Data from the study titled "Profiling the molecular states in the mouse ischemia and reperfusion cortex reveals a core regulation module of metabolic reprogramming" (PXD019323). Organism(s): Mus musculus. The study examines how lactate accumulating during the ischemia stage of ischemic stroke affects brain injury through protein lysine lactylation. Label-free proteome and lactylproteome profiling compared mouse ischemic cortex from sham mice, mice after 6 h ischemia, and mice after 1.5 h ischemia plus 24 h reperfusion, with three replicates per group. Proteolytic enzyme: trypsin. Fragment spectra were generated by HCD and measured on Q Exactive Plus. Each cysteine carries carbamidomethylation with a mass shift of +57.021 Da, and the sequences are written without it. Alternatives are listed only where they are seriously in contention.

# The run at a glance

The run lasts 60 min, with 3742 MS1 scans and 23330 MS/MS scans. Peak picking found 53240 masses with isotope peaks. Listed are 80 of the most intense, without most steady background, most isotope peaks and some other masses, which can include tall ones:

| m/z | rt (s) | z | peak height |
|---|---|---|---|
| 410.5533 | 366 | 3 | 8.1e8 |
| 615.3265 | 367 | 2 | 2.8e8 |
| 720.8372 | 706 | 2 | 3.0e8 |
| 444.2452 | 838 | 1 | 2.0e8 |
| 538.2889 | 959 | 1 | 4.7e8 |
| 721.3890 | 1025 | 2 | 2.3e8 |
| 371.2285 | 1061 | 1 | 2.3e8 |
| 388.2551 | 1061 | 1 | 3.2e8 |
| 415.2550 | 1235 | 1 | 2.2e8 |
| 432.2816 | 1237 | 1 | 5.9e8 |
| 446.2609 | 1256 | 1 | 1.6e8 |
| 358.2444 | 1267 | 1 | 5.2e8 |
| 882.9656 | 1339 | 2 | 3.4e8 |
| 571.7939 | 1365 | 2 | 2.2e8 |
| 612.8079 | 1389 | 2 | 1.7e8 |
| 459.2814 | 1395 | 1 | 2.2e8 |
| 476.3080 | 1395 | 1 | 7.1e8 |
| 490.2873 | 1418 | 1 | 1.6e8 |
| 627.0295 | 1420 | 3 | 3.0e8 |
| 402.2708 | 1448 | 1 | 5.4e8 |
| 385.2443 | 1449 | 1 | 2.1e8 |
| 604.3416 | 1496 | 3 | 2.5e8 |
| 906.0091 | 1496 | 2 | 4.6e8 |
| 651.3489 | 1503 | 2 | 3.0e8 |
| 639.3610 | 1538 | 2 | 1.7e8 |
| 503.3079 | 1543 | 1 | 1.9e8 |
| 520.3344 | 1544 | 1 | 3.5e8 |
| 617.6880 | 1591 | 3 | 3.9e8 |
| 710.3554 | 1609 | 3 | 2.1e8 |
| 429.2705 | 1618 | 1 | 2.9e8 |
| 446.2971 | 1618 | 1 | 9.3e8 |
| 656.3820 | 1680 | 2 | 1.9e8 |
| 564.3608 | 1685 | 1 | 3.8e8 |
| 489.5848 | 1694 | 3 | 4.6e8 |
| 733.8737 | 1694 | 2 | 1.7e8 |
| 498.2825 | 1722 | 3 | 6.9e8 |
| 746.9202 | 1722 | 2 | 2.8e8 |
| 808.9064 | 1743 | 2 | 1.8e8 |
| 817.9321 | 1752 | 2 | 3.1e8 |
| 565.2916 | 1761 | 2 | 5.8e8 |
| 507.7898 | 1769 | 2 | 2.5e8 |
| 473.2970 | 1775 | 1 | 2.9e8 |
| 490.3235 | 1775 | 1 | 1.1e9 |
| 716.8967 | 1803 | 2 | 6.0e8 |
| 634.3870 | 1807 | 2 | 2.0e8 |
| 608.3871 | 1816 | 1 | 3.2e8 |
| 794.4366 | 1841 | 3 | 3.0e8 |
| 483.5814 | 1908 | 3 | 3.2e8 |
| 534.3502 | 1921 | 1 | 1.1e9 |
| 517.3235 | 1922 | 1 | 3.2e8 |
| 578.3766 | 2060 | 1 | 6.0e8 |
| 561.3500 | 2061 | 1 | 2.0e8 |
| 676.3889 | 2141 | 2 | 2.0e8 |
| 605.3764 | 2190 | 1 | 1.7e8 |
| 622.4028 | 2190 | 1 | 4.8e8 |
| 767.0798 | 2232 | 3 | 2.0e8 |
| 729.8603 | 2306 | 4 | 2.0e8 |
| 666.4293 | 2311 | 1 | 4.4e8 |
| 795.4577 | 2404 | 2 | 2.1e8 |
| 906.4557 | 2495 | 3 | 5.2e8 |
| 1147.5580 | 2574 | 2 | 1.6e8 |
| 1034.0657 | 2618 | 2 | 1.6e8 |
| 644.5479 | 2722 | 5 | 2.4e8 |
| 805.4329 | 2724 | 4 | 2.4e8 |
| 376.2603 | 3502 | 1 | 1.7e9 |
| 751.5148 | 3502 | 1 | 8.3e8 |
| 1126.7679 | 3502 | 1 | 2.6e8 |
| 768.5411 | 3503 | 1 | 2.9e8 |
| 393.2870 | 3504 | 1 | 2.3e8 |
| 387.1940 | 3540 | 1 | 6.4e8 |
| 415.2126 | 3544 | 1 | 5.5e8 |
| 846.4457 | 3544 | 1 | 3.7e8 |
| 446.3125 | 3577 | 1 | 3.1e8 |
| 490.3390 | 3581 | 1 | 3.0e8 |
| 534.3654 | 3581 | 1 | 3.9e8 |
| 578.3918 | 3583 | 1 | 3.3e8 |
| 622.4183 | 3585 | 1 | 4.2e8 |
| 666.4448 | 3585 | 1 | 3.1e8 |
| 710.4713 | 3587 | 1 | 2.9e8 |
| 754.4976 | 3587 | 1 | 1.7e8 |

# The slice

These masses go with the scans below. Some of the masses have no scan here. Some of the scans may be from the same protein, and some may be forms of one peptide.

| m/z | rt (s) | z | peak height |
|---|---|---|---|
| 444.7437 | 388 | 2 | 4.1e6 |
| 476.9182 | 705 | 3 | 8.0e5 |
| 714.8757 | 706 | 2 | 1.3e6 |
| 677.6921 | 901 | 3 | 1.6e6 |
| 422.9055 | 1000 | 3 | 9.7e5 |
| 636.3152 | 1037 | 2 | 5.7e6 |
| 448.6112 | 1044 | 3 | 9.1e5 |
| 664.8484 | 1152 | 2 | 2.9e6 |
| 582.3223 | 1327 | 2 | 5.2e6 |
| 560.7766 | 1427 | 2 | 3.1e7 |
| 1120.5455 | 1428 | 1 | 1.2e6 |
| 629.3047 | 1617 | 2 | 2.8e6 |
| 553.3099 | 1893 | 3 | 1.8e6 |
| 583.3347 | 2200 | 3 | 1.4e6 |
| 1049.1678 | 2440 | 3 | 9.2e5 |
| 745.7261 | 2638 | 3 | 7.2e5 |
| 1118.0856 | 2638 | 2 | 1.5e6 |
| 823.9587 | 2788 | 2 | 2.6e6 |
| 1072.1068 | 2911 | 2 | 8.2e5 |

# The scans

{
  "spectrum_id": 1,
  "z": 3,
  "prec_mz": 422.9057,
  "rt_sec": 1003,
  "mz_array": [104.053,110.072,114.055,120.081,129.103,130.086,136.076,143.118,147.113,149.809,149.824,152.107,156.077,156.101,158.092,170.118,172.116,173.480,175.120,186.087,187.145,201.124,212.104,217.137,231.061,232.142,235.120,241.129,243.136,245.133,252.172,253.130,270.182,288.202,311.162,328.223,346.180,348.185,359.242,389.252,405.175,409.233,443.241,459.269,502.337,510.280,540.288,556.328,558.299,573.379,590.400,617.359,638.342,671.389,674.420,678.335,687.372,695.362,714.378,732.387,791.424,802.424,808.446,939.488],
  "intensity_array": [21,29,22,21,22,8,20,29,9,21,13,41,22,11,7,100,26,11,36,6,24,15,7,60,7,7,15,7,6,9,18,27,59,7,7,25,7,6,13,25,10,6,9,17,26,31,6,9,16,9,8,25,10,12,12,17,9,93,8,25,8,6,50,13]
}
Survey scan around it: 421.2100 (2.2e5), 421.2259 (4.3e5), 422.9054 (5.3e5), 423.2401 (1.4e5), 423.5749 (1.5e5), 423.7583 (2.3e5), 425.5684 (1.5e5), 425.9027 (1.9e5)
Peak labels: 156.077 (y1); 253.130 (y2); 409.233 (y3); 510.280 (y4); 638.342 (y5); 695.362 (y6); 348.185 (y6²⁺); 808.446 (y7); 939.488 (y8); 328.223 (b2); 459.269 (b3); 556.328 (b9²⁺); 235.120 (y2-H2O); 311.162 (y5-NH3²⁺); 678.335 (y6-NH3); 791.424 (y7-NH3); 156.101 (b2-NH3²⁺); 443.241 (internal GQTR); 104.053 (immonium M); 110.072 (immonium H)
Leading candidate: LK(hib)MLGQTRPH
How sure: 90%

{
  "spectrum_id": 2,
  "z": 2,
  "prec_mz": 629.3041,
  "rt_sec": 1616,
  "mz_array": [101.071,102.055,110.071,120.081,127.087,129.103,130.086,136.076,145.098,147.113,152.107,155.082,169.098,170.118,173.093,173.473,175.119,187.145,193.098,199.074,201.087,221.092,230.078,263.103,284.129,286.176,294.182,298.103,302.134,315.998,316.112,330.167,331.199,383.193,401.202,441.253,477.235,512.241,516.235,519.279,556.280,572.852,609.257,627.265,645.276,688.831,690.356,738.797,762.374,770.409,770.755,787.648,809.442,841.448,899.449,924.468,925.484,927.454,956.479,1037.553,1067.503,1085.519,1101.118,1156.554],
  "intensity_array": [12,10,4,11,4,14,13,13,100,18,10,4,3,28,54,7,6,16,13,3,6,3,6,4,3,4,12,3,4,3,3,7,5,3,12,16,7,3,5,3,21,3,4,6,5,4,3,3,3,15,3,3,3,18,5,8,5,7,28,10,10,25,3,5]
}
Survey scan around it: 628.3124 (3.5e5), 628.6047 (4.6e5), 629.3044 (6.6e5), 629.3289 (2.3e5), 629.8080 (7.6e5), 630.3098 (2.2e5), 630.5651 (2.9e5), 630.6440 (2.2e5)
Peak labels: 147.113 (y1); 294.182 (y2); 441.253 (y3); 556.280 (y4); 770.409 (y5); 841.448 (y6); 956.479 (y7); 1085.519 (y8); 1156.554 (y9); 173.093 (b2); 302.134 (b3); 129.103 (y1-H2O); 130.086 (y1-NH3); 1067.503 (y8-H2O); 155.082 (b2-H2O); 145.098 (a2); 201.087 (internal AE); 263.103 (internal DF); 286.176 (internal AK(hib)); 330.167 (internal K(hib)D); 401.202 (internal DAK(hib)); 477.235 (internal K(hib)DF); 516.235 (internal DAK(hib)D); 102.055 (immonium E); 120.081 (immonium F)
Leading candidate: TAEDAK(hib)DFFK
How sure: 90%

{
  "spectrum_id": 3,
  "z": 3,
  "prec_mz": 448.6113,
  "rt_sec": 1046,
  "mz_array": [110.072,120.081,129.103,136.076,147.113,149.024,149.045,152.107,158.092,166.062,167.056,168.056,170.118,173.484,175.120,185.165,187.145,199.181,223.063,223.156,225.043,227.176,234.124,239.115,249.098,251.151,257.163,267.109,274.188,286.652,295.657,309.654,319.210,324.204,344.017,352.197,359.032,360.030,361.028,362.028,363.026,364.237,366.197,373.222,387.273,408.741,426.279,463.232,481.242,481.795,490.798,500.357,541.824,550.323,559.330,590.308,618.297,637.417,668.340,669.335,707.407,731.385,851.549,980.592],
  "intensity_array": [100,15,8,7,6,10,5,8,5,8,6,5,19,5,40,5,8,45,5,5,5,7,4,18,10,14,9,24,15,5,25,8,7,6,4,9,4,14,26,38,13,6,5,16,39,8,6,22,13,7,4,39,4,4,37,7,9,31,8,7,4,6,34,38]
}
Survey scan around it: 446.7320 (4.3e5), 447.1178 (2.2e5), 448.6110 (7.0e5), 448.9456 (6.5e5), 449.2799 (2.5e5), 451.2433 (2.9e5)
Peak labels: 175.120 (y1); 274.188 (y2); 387.273 (y3); 500.357 (y4); 637.417 (y5); 319.210 (y5²⁺); 851.549 (y6); 426.279 (y6²⁺); 980.592 (y7); 490.798 (y7²⁺); 559.330 (y8²⁺); 373.222 (y8³⁺); 227.176 (b2); 364.237 (b3); 707.407 (b5); 158.092 (y1-NH3); 257.163 (y2-NH3); 481.795 (y7-H2O²⁺); 550.323 (y8-H2O²⁺); 199.181 (a2); 223.156 (internal IH-CO); 239.115 (internal HE-CO); 249.098 (internal HE-H2O); 251.151 (internal IH); 267.109 (internal HE); 324.204 (internal K(hib)H-CO); 352.197 (internal K(hib)H); 463.232 (internal HEK(hib)-H2O); 481.242 (internal HEK(hib)); 618.297 (internal HEK(hib)H); 110.072 (immonium H)
Leading candidate: LIHEK(hib)HLLVR
How sure: 90%

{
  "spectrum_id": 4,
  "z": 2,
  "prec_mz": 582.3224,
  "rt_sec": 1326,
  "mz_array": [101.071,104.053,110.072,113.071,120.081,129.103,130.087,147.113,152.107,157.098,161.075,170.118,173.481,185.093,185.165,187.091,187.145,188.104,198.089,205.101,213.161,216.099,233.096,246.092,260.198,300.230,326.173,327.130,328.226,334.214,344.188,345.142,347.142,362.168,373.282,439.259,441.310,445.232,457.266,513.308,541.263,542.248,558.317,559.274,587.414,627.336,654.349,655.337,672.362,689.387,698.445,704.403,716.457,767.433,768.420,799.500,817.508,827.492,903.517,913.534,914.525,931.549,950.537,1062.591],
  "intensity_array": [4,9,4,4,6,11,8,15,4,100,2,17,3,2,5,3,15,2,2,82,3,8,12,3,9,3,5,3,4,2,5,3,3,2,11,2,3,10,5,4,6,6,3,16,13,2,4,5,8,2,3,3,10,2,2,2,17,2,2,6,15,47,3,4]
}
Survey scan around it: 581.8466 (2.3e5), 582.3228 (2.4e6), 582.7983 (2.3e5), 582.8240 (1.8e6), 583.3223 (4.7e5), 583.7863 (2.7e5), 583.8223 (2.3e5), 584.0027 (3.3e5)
Peak labels: 147.113 (y1); 260.198 (y2); 373.282 (y3); 587.414 (y4); 716.457 (y5); 817.508 (y6); 931.549 (y7); 1062.591 (y8); 233.096 (b2); 347.142 (b3); 129.103 (y1-H2O); 130.087 (y1-NH3); 698.445 (y5-H2O); 799.500 (y6-H2O); 913.534 (y7-H2O); 914.525 (y7-NH3); 205.101 (a2); 188.104 (internal NT-CO); 198.089 (internal NT-H2O); 216.099 (internal NT); 246.092 (internal MN); 300.230 (internal K(hib)L-CO); 327.130 (internal NTE-H2O); 328.226 (internal K(hib)L); 345.142 (internal NTE); 439.259 (internal EK(hib)L-H2O); 441.310 (internal K(hib)LL); 445.232 (internal TEK(hib)); 457.266 (internal EK(hib)L); 558.317 (internal TEK(hib)L); 559.274 (internal NTEK(hib)); 104.053 (immonium M)
Leading candidate: TMNTEK(hib)LLK
How sure: 90%

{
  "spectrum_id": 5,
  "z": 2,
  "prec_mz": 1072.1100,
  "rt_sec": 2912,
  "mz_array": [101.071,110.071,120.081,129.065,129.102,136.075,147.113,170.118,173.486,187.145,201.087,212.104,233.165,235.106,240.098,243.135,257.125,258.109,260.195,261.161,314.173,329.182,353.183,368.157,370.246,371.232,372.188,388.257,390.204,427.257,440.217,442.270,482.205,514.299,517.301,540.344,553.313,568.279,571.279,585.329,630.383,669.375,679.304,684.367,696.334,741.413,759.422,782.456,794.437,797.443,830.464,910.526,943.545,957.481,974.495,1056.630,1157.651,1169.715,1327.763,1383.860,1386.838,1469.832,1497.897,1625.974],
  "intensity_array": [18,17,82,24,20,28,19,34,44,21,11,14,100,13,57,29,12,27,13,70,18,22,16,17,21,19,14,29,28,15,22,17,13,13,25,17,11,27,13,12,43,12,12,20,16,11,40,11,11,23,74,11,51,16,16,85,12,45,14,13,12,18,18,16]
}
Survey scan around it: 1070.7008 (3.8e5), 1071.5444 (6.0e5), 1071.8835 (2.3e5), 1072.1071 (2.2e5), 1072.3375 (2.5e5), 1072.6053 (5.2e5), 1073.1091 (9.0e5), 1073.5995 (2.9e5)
Peak labels: 147.113 (y1); 260.195 (y2); 388.257 (y3); 517.301 (y4); 630.383 (y5); 759.422 (y6); 830.464 (y7); 943.545 (y8); 1056.630 (y9); 1169.715 (y10); 1383.860 (y11); 1497.897 (y12); 1625.974 (y13); 261.161 (b2); 390.204 (b3); 974.495 (b7); 129.102 (y1-H2O); 370.246 (y3-H2O); 371.232 (y3-NH3); 741.413 (y6-H2O); 372.188 (b3-H2O); 957.481 (b7-NH3); 233.165 (a2); 201.087 (internal AE); 240.098 (internal EQ-H2O); 243.135 (internal LE); 257.125 (internal QQ); 258.109 (internal EQ); 314.173 (internal LAE); 329.182 (internal NK(hib)); 427.257 (internal LLAE); 442.270 (internal NK(hib)I); 101.071 (immonium Q); 120.081 (immonium F)
Leading candidate: FLEQQNK(hib)ILLAELEQLK
How sure: 90%

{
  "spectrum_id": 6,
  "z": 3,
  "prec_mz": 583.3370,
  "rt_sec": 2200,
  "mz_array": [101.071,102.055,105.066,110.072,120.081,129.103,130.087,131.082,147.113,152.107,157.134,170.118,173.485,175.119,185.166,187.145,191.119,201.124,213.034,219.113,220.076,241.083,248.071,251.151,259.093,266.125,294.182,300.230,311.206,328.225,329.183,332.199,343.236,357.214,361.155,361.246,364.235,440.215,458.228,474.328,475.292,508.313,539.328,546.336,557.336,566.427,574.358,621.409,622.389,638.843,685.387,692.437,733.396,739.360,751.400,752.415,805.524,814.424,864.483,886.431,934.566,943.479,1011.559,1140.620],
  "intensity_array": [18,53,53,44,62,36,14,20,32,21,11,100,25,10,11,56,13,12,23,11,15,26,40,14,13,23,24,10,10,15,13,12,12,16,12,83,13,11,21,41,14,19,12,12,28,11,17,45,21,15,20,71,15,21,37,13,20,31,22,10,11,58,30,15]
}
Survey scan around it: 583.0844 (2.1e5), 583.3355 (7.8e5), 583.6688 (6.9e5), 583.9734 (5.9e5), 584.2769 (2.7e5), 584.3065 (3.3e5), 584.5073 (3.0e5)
Peak labels: 147.113 (y1); 361.246 (y2); 474.328 (y3); 621.409 (y4); 311.206 (y4²⁺); 692.437 (y5); 805.524 (y6); 934.566 (y7); 357.214 (b3); 557.336 (b5); 685.387 (b6); 814.424 (b7); 943.479 (b8); 129.103 (y1-H2O); 130.087 (y1-NH3); 343.236 (y2-H2O); 752.415 (y12-NH3²⁺); 539.328 (b5-H2O); 329.183 (internal SLQ); 332.199 (internal IAF); 458.228 (internal ESLQ); 475.292 (internal FLK(hib)); 101.071 (immonium Q); 102.055 (immonium E); 120.081 (immonium F)
Leading candidate: KVESLQEEIAFLK(hib)K
How sure: 90%

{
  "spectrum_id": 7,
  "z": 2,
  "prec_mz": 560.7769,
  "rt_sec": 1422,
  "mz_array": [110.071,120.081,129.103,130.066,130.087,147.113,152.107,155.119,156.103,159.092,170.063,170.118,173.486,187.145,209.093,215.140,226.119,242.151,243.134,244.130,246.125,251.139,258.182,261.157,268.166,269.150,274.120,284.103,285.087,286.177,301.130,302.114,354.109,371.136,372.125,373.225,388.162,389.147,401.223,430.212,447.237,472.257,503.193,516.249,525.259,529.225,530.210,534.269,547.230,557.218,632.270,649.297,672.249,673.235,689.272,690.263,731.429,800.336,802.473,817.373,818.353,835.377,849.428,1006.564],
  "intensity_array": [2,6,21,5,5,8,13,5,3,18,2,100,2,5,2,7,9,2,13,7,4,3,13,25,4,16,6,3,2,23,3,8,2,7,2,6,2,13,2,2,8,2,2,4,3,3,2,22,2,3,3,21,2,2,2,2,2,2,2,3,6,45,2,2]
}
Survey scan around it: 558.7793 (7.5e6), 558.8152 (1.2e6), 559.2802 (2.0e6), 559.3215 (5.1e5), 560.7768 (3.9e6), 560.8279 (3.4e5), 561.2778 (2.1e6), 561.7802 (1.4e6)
Peak labels: 147.113 (y1); 261.157 (y2); 447.237 (y3); 534.269 (y4); 649.297 (y5); 835.377 (y6); 525.259 (y7²⁺); 286.177 (b2); 472.257 (b3); 129.103 (y1-H2O); 130.087 (y1-NH3); 244.130 (y2-NH3); 430.212 (y3-NH3); 632.270 (y5-NH3); 817.373 (y6-H2O); 818.353 (y6-NH3); 268.166 (b2-H2O); 269.150 (b2-NH3); 258.182 (a2); 246.125 (internal SW-CO); 274.120 (internal SW); 301.130 (internal WN); 302.114 (internal WD); 371.136 (internal WDS-H2O); 388.162 (internal SWN); 389.147 (internal WDS); 503.193 (internal DSWN); 516.249 (internal K(hib)WD); 159.092 (immonium W)
Leading candidate: AK(hib)WDSWNK
How sure: 90%

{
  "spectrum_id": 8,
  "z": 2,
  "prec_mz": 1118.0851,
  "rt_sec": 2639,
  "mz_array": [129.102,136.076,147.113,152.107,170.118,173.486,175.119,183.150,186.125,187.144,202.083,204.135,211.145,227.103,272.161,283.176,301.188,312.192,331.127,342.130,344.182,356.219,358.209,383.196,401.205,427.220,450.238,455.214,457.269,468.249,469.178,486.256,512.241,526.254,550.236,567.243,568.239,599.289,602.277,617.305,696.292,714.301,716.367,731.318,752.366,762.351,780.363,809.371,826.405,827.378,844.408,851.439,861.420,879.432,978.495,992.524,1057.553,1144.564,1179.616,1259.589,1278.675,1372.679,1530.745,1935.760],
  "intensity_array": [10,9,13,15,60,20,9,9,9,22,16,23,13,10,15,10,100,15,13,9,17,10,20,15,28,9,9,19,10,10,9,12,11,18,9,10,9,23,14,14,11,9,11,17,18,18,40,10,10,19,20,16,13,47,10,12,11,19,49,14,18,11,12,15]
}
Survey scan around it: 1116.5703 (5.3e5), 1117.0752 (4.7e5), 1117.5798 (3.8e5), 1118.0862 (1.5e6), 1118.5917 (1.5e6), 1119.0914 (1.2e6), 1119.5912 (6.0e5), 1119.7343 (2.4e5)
Peak labels: 147.113 (y1); 204.135 (y2); 301.188 (y3); 1179.616 (y11); 1278.675 (y12); 202.083 (b2); 331.127 (b3); 602.277 (b5); 731.318 (b6); 844.408 (b7); 129.102 (y1-H2O); 186.125 (y2-H2O); 283.176 (y3-H2O); 714.301 (b6-NH3); 826.405 (b7-H2O); 827.378 (b7-NH3); 312.192 (internal PLT); 356.219 (internal ELL); 383.196 (internal EGK(hib)-H2O); 401.205 (internal EGK(hib)); 457.269 (internal K(hib)EL); 469.178 (internal SSMY); 486.256 (internal PLTSS); 136.076 (immonium Y)
Leading candidate: SNEGK(hib)ELLVPLTSSMYVPGK
How sure: 90%

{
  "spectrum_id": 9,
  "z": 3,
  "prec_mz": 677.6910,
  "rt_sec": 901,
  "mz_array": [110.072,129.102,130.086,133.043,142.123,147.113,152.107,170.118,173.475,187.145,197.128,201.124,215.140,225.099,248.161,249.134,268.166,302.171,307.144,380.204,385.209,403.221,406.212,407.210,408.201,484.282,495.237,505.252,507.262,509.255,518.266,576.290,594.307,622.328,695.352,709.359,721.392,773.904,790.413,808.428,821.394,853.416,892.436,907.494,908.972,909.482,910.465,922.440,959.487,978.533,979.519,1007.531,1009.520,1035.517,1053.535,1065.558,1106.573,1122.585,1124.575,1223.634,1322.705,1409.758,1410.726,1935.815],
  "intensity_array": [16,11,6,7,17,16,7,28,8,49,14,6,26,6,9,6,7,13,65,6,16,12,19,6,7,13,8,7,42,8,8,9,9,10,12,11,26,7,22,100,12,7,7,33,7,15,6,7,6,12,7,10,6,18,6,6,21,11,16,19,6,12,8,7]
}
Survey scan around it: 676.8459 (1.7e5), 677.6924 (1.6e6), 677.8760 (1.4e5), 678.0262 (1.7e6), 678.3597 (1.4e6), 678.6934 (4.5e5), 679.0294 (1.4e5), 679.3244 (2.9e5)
Peak labels: 147.113 (y1); 307.144 (y2); 406.212 (y3); 507.262 (y4); 721.392 (y5); 907.494 (y7); 978.533 (y8); 1065.558 (y9); 1122.585 (y10); 1322.705 (y12); 773.904 (y14²⁺); 908.972 (y17²⁺); 959.487 (y18²⁺); 215.140 (b2); 622.328 (b6); 709.359 (b7); 808.428 (b8); 909.482 (b9); 1053.535 (b11); 1124.575 (b12); 1223.634 (b13); 129.102 (y1-H2O); 130.086 (y1-NH3); 197.128 (b2-H2O); 268.166 (b3-H2O); 790.413 (b8-H2O); 1035.517 (b11-H2O); 518.266 (b11-H2O²⁺); 1106.573 (b12-H2O); 187.145 (a2); 201.124 (internal VT); 225.099 (internal HS); 302.171 (internal SK(hib)); 385.209 (internal SK(hib)T-H2O); 403.221 (internal SK(hib)T); 408.201 (internal AAQH); 110.072 (immonium H); 133.043 (immonium C(cam))
Leading candidate: ITAAQHSVTGSAVSK(hib)TVCK
How sure: 90%

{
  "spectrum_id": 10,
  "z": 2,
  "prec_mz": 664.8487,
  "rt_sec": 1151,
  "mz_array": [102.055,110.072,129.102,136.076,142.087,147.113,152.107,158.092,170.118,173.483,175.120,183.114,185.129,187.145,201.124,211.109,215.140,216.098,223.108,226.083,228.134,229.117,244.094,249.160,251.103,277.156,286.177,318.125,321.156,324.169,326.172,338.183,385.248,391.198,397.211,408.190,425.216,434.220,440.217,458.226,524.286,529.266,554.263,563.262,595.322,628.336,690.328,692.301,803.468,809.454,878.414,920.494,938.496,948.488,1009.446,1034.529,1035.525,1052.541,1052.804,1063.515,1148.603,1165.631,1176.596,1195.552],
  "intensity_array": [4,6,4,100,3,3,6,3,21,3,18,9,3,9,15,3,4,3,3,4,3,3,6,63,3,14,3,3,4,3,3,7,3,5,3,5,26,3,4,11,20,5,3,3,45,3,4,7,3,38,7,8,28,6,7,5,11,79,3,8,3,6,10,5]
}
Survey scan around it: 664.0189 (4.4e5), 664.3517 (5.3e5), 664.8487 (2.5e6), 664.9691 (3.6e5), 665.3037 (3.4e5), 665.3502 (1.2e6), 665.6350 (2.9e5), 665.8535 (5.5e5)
Peak labels: 175.120 (y1); 338.183 (y2); 425.216 (y3); 524.286 (y4); 595.322 (y5); 809.454 (y6); 938.496 (y7); 1052.541 (y8); 1165.631 (y9); 277.156 (b2); 391.198 (b3); 158.092 (y1-NH3); 321.156 (y2-NH3); 408.190 (y3-NH3); 920.494 (y7-H2O); 1034.529 (y8-H2O); 1035.525 (y8-NH3); 1148.603 (y9-NH3); 249.160 (a2); 216.098 (internal NE-CO); 223.108 (internal SY-CO); 226.083 (internal NE-H2O); 228.134 (internal LN); 244.094 (internal NE); 251.103 (internal SY); 286.177 (internal K(hib)A); 385.248 (internal K(hib)AV); 440.217 (internal NEK(hib)-H2O); 458.226 (internal NEK(hib)); 529.266 (internal NEK(hib)A); 102.055 (immonium E); 136.076 (immonium Y)
Leading candidate: YLNEK(hib)AVSYR
How sure: 90%

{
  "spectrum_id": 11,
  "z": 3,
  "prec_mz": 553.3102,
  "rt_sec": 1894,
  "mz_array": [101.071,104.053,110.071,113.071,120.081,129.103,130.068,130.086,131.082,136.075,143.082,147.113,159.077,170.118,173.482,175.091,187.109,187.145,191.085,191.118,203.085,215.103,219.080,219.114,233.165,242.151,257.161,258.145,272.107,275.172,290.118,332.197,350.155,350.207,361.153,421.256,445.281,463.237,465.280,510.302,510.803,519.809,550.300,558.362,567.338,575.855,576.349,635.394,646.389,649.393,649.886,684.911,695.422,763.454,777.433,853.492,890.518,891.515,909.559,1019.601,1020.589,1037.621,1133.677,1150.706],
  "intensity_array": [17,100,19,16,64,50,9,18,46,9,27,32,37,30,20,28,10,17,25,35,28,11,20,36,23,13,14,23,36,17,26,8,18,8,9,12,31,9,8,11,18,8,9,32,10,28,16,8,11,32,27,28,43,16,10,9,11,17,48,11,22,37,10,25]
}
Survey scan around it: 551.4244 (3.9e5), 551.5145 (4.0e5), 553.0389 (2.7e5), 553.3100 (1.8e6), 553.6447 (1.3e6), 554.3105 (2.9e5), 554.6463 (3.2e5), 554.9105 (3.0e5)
Peak labels: 147.113 (y1); 275.172 (y2); 445.281 (y4); 558.362 (y5); 695.422 (y6); 909.559 (y7); 1037.621 (y8); 1150.706 (y9); 575.855 (y9²⁺); 649.393 (y10²⁺); 684.911 (y11²⁺); 159.077 (b2); 290.118 (b3); 361.153 (b4); 129.103 (y1-H2O); 130.086 (y1-NH3); 257.161 (y2-H2O); 258.145 (y2-NH3); 1020.589 (y8-NH3); 510.803 (y8-NH3²⁺); 1133.677 (y9-NH3); 567.338 (y9-NH3²⁺); 272.107 (b3-H2O); 131.082 (a2); 175.091 (internal MA-CO); 191.085 (internal SM-CO); 191.118 (internal AF-CO); 203.085 (internal MA); 219.080 (internal SM); 219.114 (internal AF); 242.151 (internal LQ); 332.197 (internal AFL); 350.155 (internal MAF); 421.256 (internal HLGL); 463.237 (internal MAFL); 101.071 (immonium Q); 104.053 (immonium M); 110.071 (immonium H); 120.081 (immonium F)
Leading candidate: ASMAFLQK(hib)HLGLQK
How sure: 90%

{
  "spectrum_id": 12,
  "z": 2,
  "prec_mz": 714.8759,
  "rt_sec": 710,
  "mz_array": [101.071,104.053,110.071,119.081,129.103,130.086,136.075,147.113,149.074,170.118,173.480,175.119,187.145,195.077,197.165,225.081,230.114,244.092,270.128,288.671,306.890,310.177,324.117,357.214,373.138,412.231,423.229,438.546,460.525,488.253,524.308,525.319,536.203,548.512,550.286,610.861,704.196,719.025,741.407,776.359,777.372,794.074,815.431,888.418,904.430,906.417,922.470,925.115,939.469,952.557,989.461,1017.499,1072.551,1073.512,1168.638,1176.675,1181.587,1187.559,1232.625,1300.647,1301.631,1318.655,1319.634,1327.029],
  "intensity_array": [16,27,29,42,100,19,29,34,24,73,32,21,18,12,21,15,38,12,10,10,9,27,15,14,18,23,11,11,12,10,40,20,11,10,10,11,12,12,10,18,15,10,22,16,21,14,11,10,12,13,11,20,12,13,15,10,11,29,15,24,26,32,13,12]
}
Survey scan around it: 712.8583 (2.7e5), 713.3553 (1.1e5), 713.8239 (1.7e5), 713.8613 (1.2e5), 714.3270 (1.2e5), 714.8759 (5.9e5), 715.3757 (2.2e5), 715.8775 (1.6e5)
Peak labels: 147.113 (y1); 310.177 (y2); 524.308 (y3); 815.431 (y5); 1187.559 (y8); 1300.647 (y9); 357.214 (b3); 777.372 (b6); 129.103 (y1-H2O); 130.086 (y1-NH3); 888.418 (b7-NH3); 373.138 (internal DEQ); 536.203 (internal DEQY); 101.071 (immonium Q); 136.075 (immonium Y)
Leading candidate: KLDEQYQK(hib)YK
How sure: 90%

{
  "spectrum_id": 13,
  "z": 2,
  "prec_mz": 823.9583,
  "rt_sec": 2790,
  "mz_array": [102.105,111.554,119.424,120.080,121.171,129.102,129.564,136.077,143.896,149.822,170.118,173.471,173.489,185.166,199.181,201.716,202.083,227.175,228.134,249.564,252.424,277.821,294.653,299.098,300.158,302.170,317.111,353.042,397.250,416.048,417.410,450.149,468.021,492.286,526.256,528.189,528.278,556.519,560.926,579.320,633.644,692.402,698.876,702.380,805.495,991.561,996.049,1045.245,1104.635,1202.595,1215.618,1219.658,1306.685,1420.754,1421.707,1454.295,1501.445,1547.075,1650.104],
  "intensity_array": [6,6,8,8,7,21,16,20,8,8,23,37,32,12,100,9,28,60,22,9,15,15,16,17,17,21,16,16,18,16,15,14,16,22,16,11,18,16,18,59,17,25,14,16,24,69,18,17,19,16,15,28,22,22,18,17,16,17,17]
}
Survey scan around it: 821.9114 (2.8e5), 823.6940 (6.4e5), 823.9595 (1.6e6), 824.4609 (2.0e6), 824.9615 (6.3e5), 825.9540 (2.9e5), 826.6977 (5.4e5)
Peak labels: 492.286 (y3); 579.320 (y4); 692.402 (y5); 805.495 (y6); 991.561 (y8); 1104.635 (y9); 1219.658 (y10); 1306.685 (y11); 1420.754 (y12); 227.175 (b2); 129.102 (y1-H2O); 526.256 (b5-NH3); 199.181 (a2); 299.098 (internal NSD-H2O); 300.158 (internal LGE); 317.111 (internal NSD)
Leading candidate: LLNSDLGELISK(hib)MK
How sure: 80%
Also possible: LLNSDLGELISKMK(hib) 10%

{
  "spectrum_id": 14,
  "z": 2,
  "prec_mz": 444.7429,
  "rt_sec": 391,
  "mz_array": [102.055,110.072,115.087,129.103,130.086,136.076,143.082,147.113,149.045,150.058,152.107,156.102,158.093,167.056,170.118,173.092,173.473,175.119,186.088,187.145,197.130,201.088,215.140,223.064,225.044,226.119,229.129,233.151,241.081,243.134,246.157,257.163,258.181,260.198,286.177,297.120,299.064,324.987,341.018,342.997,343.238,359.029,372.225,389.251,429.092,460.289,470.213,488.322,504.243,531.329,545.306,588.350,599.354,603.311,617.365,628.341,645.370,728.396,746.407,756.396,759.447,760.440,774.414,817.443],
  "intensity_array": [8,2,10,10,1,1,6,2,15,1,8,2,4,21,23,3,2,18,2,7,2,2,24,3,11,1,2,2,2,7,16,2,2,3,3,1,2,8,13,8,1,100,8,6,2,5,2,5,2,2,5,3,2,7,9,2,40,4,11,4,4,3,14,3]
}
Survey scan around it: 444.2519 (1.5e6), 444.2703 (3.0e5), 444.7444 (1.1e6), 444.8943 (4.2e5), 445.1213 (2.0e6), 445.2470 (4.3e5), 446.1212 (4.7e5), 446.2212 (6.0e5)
Peak labels: 175.119 (y1); 389.251 (y2); 488.322 (y3); 617.365 (y4); 746.407 (y5); 817.443 (y6); 143.082 (b2); 158.093 (y1-NH3); 372.225 (y2-NH3); 599.354 (y4-H2O); 728.396 (y5-H2O); 115.087 (a2); 102.055 (immonium E)
Leading candidate: AAEEVK(hib)R
How sure: 90%

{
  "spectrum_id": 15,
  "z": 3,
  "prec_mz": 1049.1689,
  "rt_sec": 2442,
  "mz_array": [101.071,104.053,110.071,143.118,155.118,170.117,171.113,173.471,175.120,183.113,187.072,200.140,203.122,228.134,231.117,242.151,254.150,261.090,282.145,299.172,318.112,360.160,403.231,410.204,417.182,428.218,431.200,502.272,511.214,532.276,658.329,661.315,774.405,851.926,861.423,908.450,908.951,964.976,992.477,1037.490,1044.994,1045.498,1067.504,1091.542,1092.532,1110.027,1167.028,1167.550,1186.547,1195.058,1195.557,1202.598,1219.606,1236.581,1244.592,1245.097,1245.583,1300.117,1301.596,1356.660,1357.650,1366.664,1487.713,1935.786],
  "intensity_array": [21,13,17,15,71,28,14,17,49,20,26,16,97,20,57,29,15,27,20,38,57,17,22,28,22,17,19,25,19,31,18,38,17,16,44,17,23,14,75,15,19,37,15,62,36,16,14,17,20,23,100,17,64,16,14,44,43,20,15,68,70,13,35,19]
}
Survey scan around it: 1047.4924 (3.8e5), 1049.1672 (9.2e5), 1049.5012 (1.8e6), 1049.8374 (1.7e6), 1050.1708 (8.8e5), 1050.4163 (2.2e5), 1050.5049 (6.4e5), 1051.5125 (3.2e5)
Peak labels: 175.120 (y1); 403.231 (y3); 532.276 (y4); 661.315 (y5); 774.405 (y6); 861.423 (y7); 992.477 (y8); 1091.542 (y9); 1219.606 (y10); 1356.660 (y11); 1487.713 (y12); 908.450 (y14²⁺); 964.976 (y15²⁺); 1044.994 (y16²⁺); 1195.058 (y19²⁺); 1244.592 (y20²⁺); 231.117 (b2); 360.160 (b3); 417.182 (b4); 658.329 (b6); 1186.547 (b20²⁺); 1300.117 (y21-NH3²⁺); 203.122 (a2); 143.118 (internal GL-CO); 171.113 (internal GL); 187.072 (internal EG); 200.140 (internal QV-CO); 228.134 (internal QV); 242.151 (internal LQ); 261.090 (internal ME); 299.172 (internal GLQ); 318.112 (internal MEG); 428.218 (internal EGLQ); 431.200 (internal MEGL); 101.071 (immonium Q); 104.053 (immonium M); 110.071 (immonium H); 908.951 (y14²⁺ iso1); 1045.498 (y16²⁺ iso1)
Leading candidate: VMEGLQVGNECLNK(hib)MHQVMSIEEVER
How sure: 90%

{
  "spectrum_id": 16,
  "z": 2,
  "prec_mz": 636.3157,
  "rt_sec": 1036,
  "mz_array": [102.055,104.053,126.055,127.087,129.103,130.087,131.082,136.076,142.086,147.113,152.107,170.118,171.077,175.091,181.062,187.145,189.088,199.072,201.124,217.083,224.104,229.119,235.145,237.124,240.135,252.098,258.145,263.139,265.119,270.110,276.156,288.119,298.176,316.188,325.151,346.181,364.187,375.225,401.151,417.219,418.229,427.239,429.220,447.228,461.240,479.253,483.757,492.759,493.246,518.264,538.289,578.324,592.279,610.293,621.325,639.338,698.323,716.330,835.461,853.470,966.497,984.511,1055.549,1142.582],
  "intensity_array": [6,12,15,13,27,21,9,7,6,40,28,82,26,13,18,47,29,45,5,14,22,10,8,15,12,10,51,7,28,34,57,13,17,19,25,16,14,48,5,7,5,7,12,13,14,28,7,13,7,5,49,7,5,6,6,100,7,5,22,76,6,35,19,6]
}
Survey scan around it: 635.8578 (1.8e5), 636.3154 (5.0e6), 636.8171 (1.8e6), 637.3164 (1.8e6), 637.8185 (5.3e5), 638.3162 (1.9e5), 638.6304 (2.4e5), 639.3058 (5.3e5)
Peak labels: 147.113 (y1); 276.156 (y2); 375.225 (y3); 538.289 (y4); 639.338 (y5); 853.470 (y6); 427.239 (y6²⁺); 984.511 (y7); 492.759 (y7²⁺); 1055.549 (y8); 1142.582 (y9); 217.083 (b2); 288.119 (b3); 129.103 (y1-H2O); 130.087 (y1-NH3); 258.145 (y2-H2O); 621.325 (y5-H2O); 835.461 (y6-H2O); 418.229 (y6-H2O²⁺); 966.497 (y7-H2O); 483.757 (y7-H2O²⁺); 199.072 (b2-H2O); 270.110 (b3-H2O); 401.151 (b4-H2O); 716.330 (b6-H2O); 102.055 (a1); 189.088 (a2); 201.124 (internal VE-CO); 229.119 (internal VE); 235.145 (internal YV-CO); 237.124 (internal TY-CO); 263.139 (internal YV); 265.119 (internal TY); 298.176 (internal K(hib)T-H2O); 316.188 (internal K(hib)T); 346.181 (internal MK(hib)); 364.187 (internal TYV); 417.219 (internal AMK(hib)); 429.220 (internal MK(hib)T-H2O); 447.228 (internal MK(hib)T); 461.240 (internal K(hib)TY-H2O); 479.253 (internal K(hib)TY); 518.264 (internal AMK(hib)T); 578.324 (internal K(hib)TYV); 610.293 (internal MK(hib)TY); 104.053 (immonium M); 136.076 (immonium Y)
Leading candidate: ESAMK(hib)TYVEK
How sure: 90%

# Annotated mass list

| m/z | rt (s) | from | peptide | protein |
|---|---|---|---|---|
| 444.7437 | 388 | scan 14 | AAEEVK(hib)R | Dbi |
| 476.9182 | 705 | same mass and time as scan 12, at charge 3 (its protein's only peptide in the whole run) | KLDEQYQK(hib)YK | Vbp1 (rests on one peptide) |
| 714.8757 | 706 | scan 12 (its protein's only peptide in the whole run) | KLDEQYQK(hib)YK | Vbp1 (rests on one peptide) |
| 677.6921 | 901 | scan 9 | ITAAQHSVTGSAVSK(hib)TVCK | Picalm |
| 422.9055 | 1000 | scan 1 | LK(hib)MLGQTRPH | Ptk2 |
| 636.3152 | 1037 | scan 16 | ESAMK(hib)TYVEK | Dbi |
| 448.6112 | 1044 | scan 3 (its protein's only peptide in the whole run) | LIHEK(hib)HLLVR | Micall1 (rests on one peptide) |
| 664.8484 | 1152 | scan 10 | YLNEK(hib)AVSYR | Picalm |
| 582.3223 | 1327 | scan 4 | TMNTEK(hib)LLK | Picalm |
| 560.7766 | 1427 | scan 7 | AK(hib)WDSWNK | Dbi |
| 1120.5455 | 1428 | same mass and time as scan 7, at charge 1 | AK(hib)WDSWNK | Dbi |
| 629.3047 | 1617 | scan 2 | TAEDAK(hib)DFFK | Pfdn5 |
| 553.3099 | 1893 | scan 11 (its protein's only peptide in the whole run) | ASMAFLQK(hib)HLGLQK | Pla2g7 (rests on one peptide) |
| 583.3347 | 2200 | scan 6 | KVESLQEEIAFLK(hib)K | Vim |
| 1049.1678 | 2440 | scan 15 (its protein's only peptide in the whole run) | VMEGLQVGNECLNK(hib)MHQVMSIEEVER | Chmp6 (rests on one peptide) |
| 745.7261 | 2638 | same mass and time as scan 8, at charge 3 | SNEGK(hib)ELLVPLTSSMYVPGK | Pfdn5 |
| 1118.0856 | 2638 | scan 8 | SNEGK(hib)ELLVPLTSSMYVPGK | Pfdn5 |
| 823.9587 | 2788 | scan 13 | LLNSDLGELISK(hib)MK (site uncertain) | Ptk2 |
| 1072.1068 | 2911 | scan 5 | FLEQQNK(hib)ILLAELEQLK | Vim |

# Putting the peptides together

- Scans 1 and 13: 2 peptides of Focal adhesion kinase 1 (Ptk2, P34152). These scans cover residues 989-1002 and 1043-1052 of its 1052 residues.
- Scans 2 and 8: 2 peptides of Prefoldin subunit 5 (Pfdn5, Q9WU28). These scans cover residues 56-75 and 95-104 of its 154 residues.
- Scans 4, 9 and 10: 3 peptides of Phosphatidylinositol-binding clathrin assembly protein (Picalm, Q7M6Y3). These scans cover residues 10-28, 130-139 and 158-166 of its 660 residues.
- Scans 5 and 6: 2 peptides of Vimentin (Vim, P20152). These scans cover residues 123-139 and 223-236 of its 466 residues.
- Scans 7, 14 and 16: 3 peptides of Acyl-CoA-binding protein (Dbi, P31786). These scans cover residues 9-15, 54-61 and 68-77 of its 87 residues.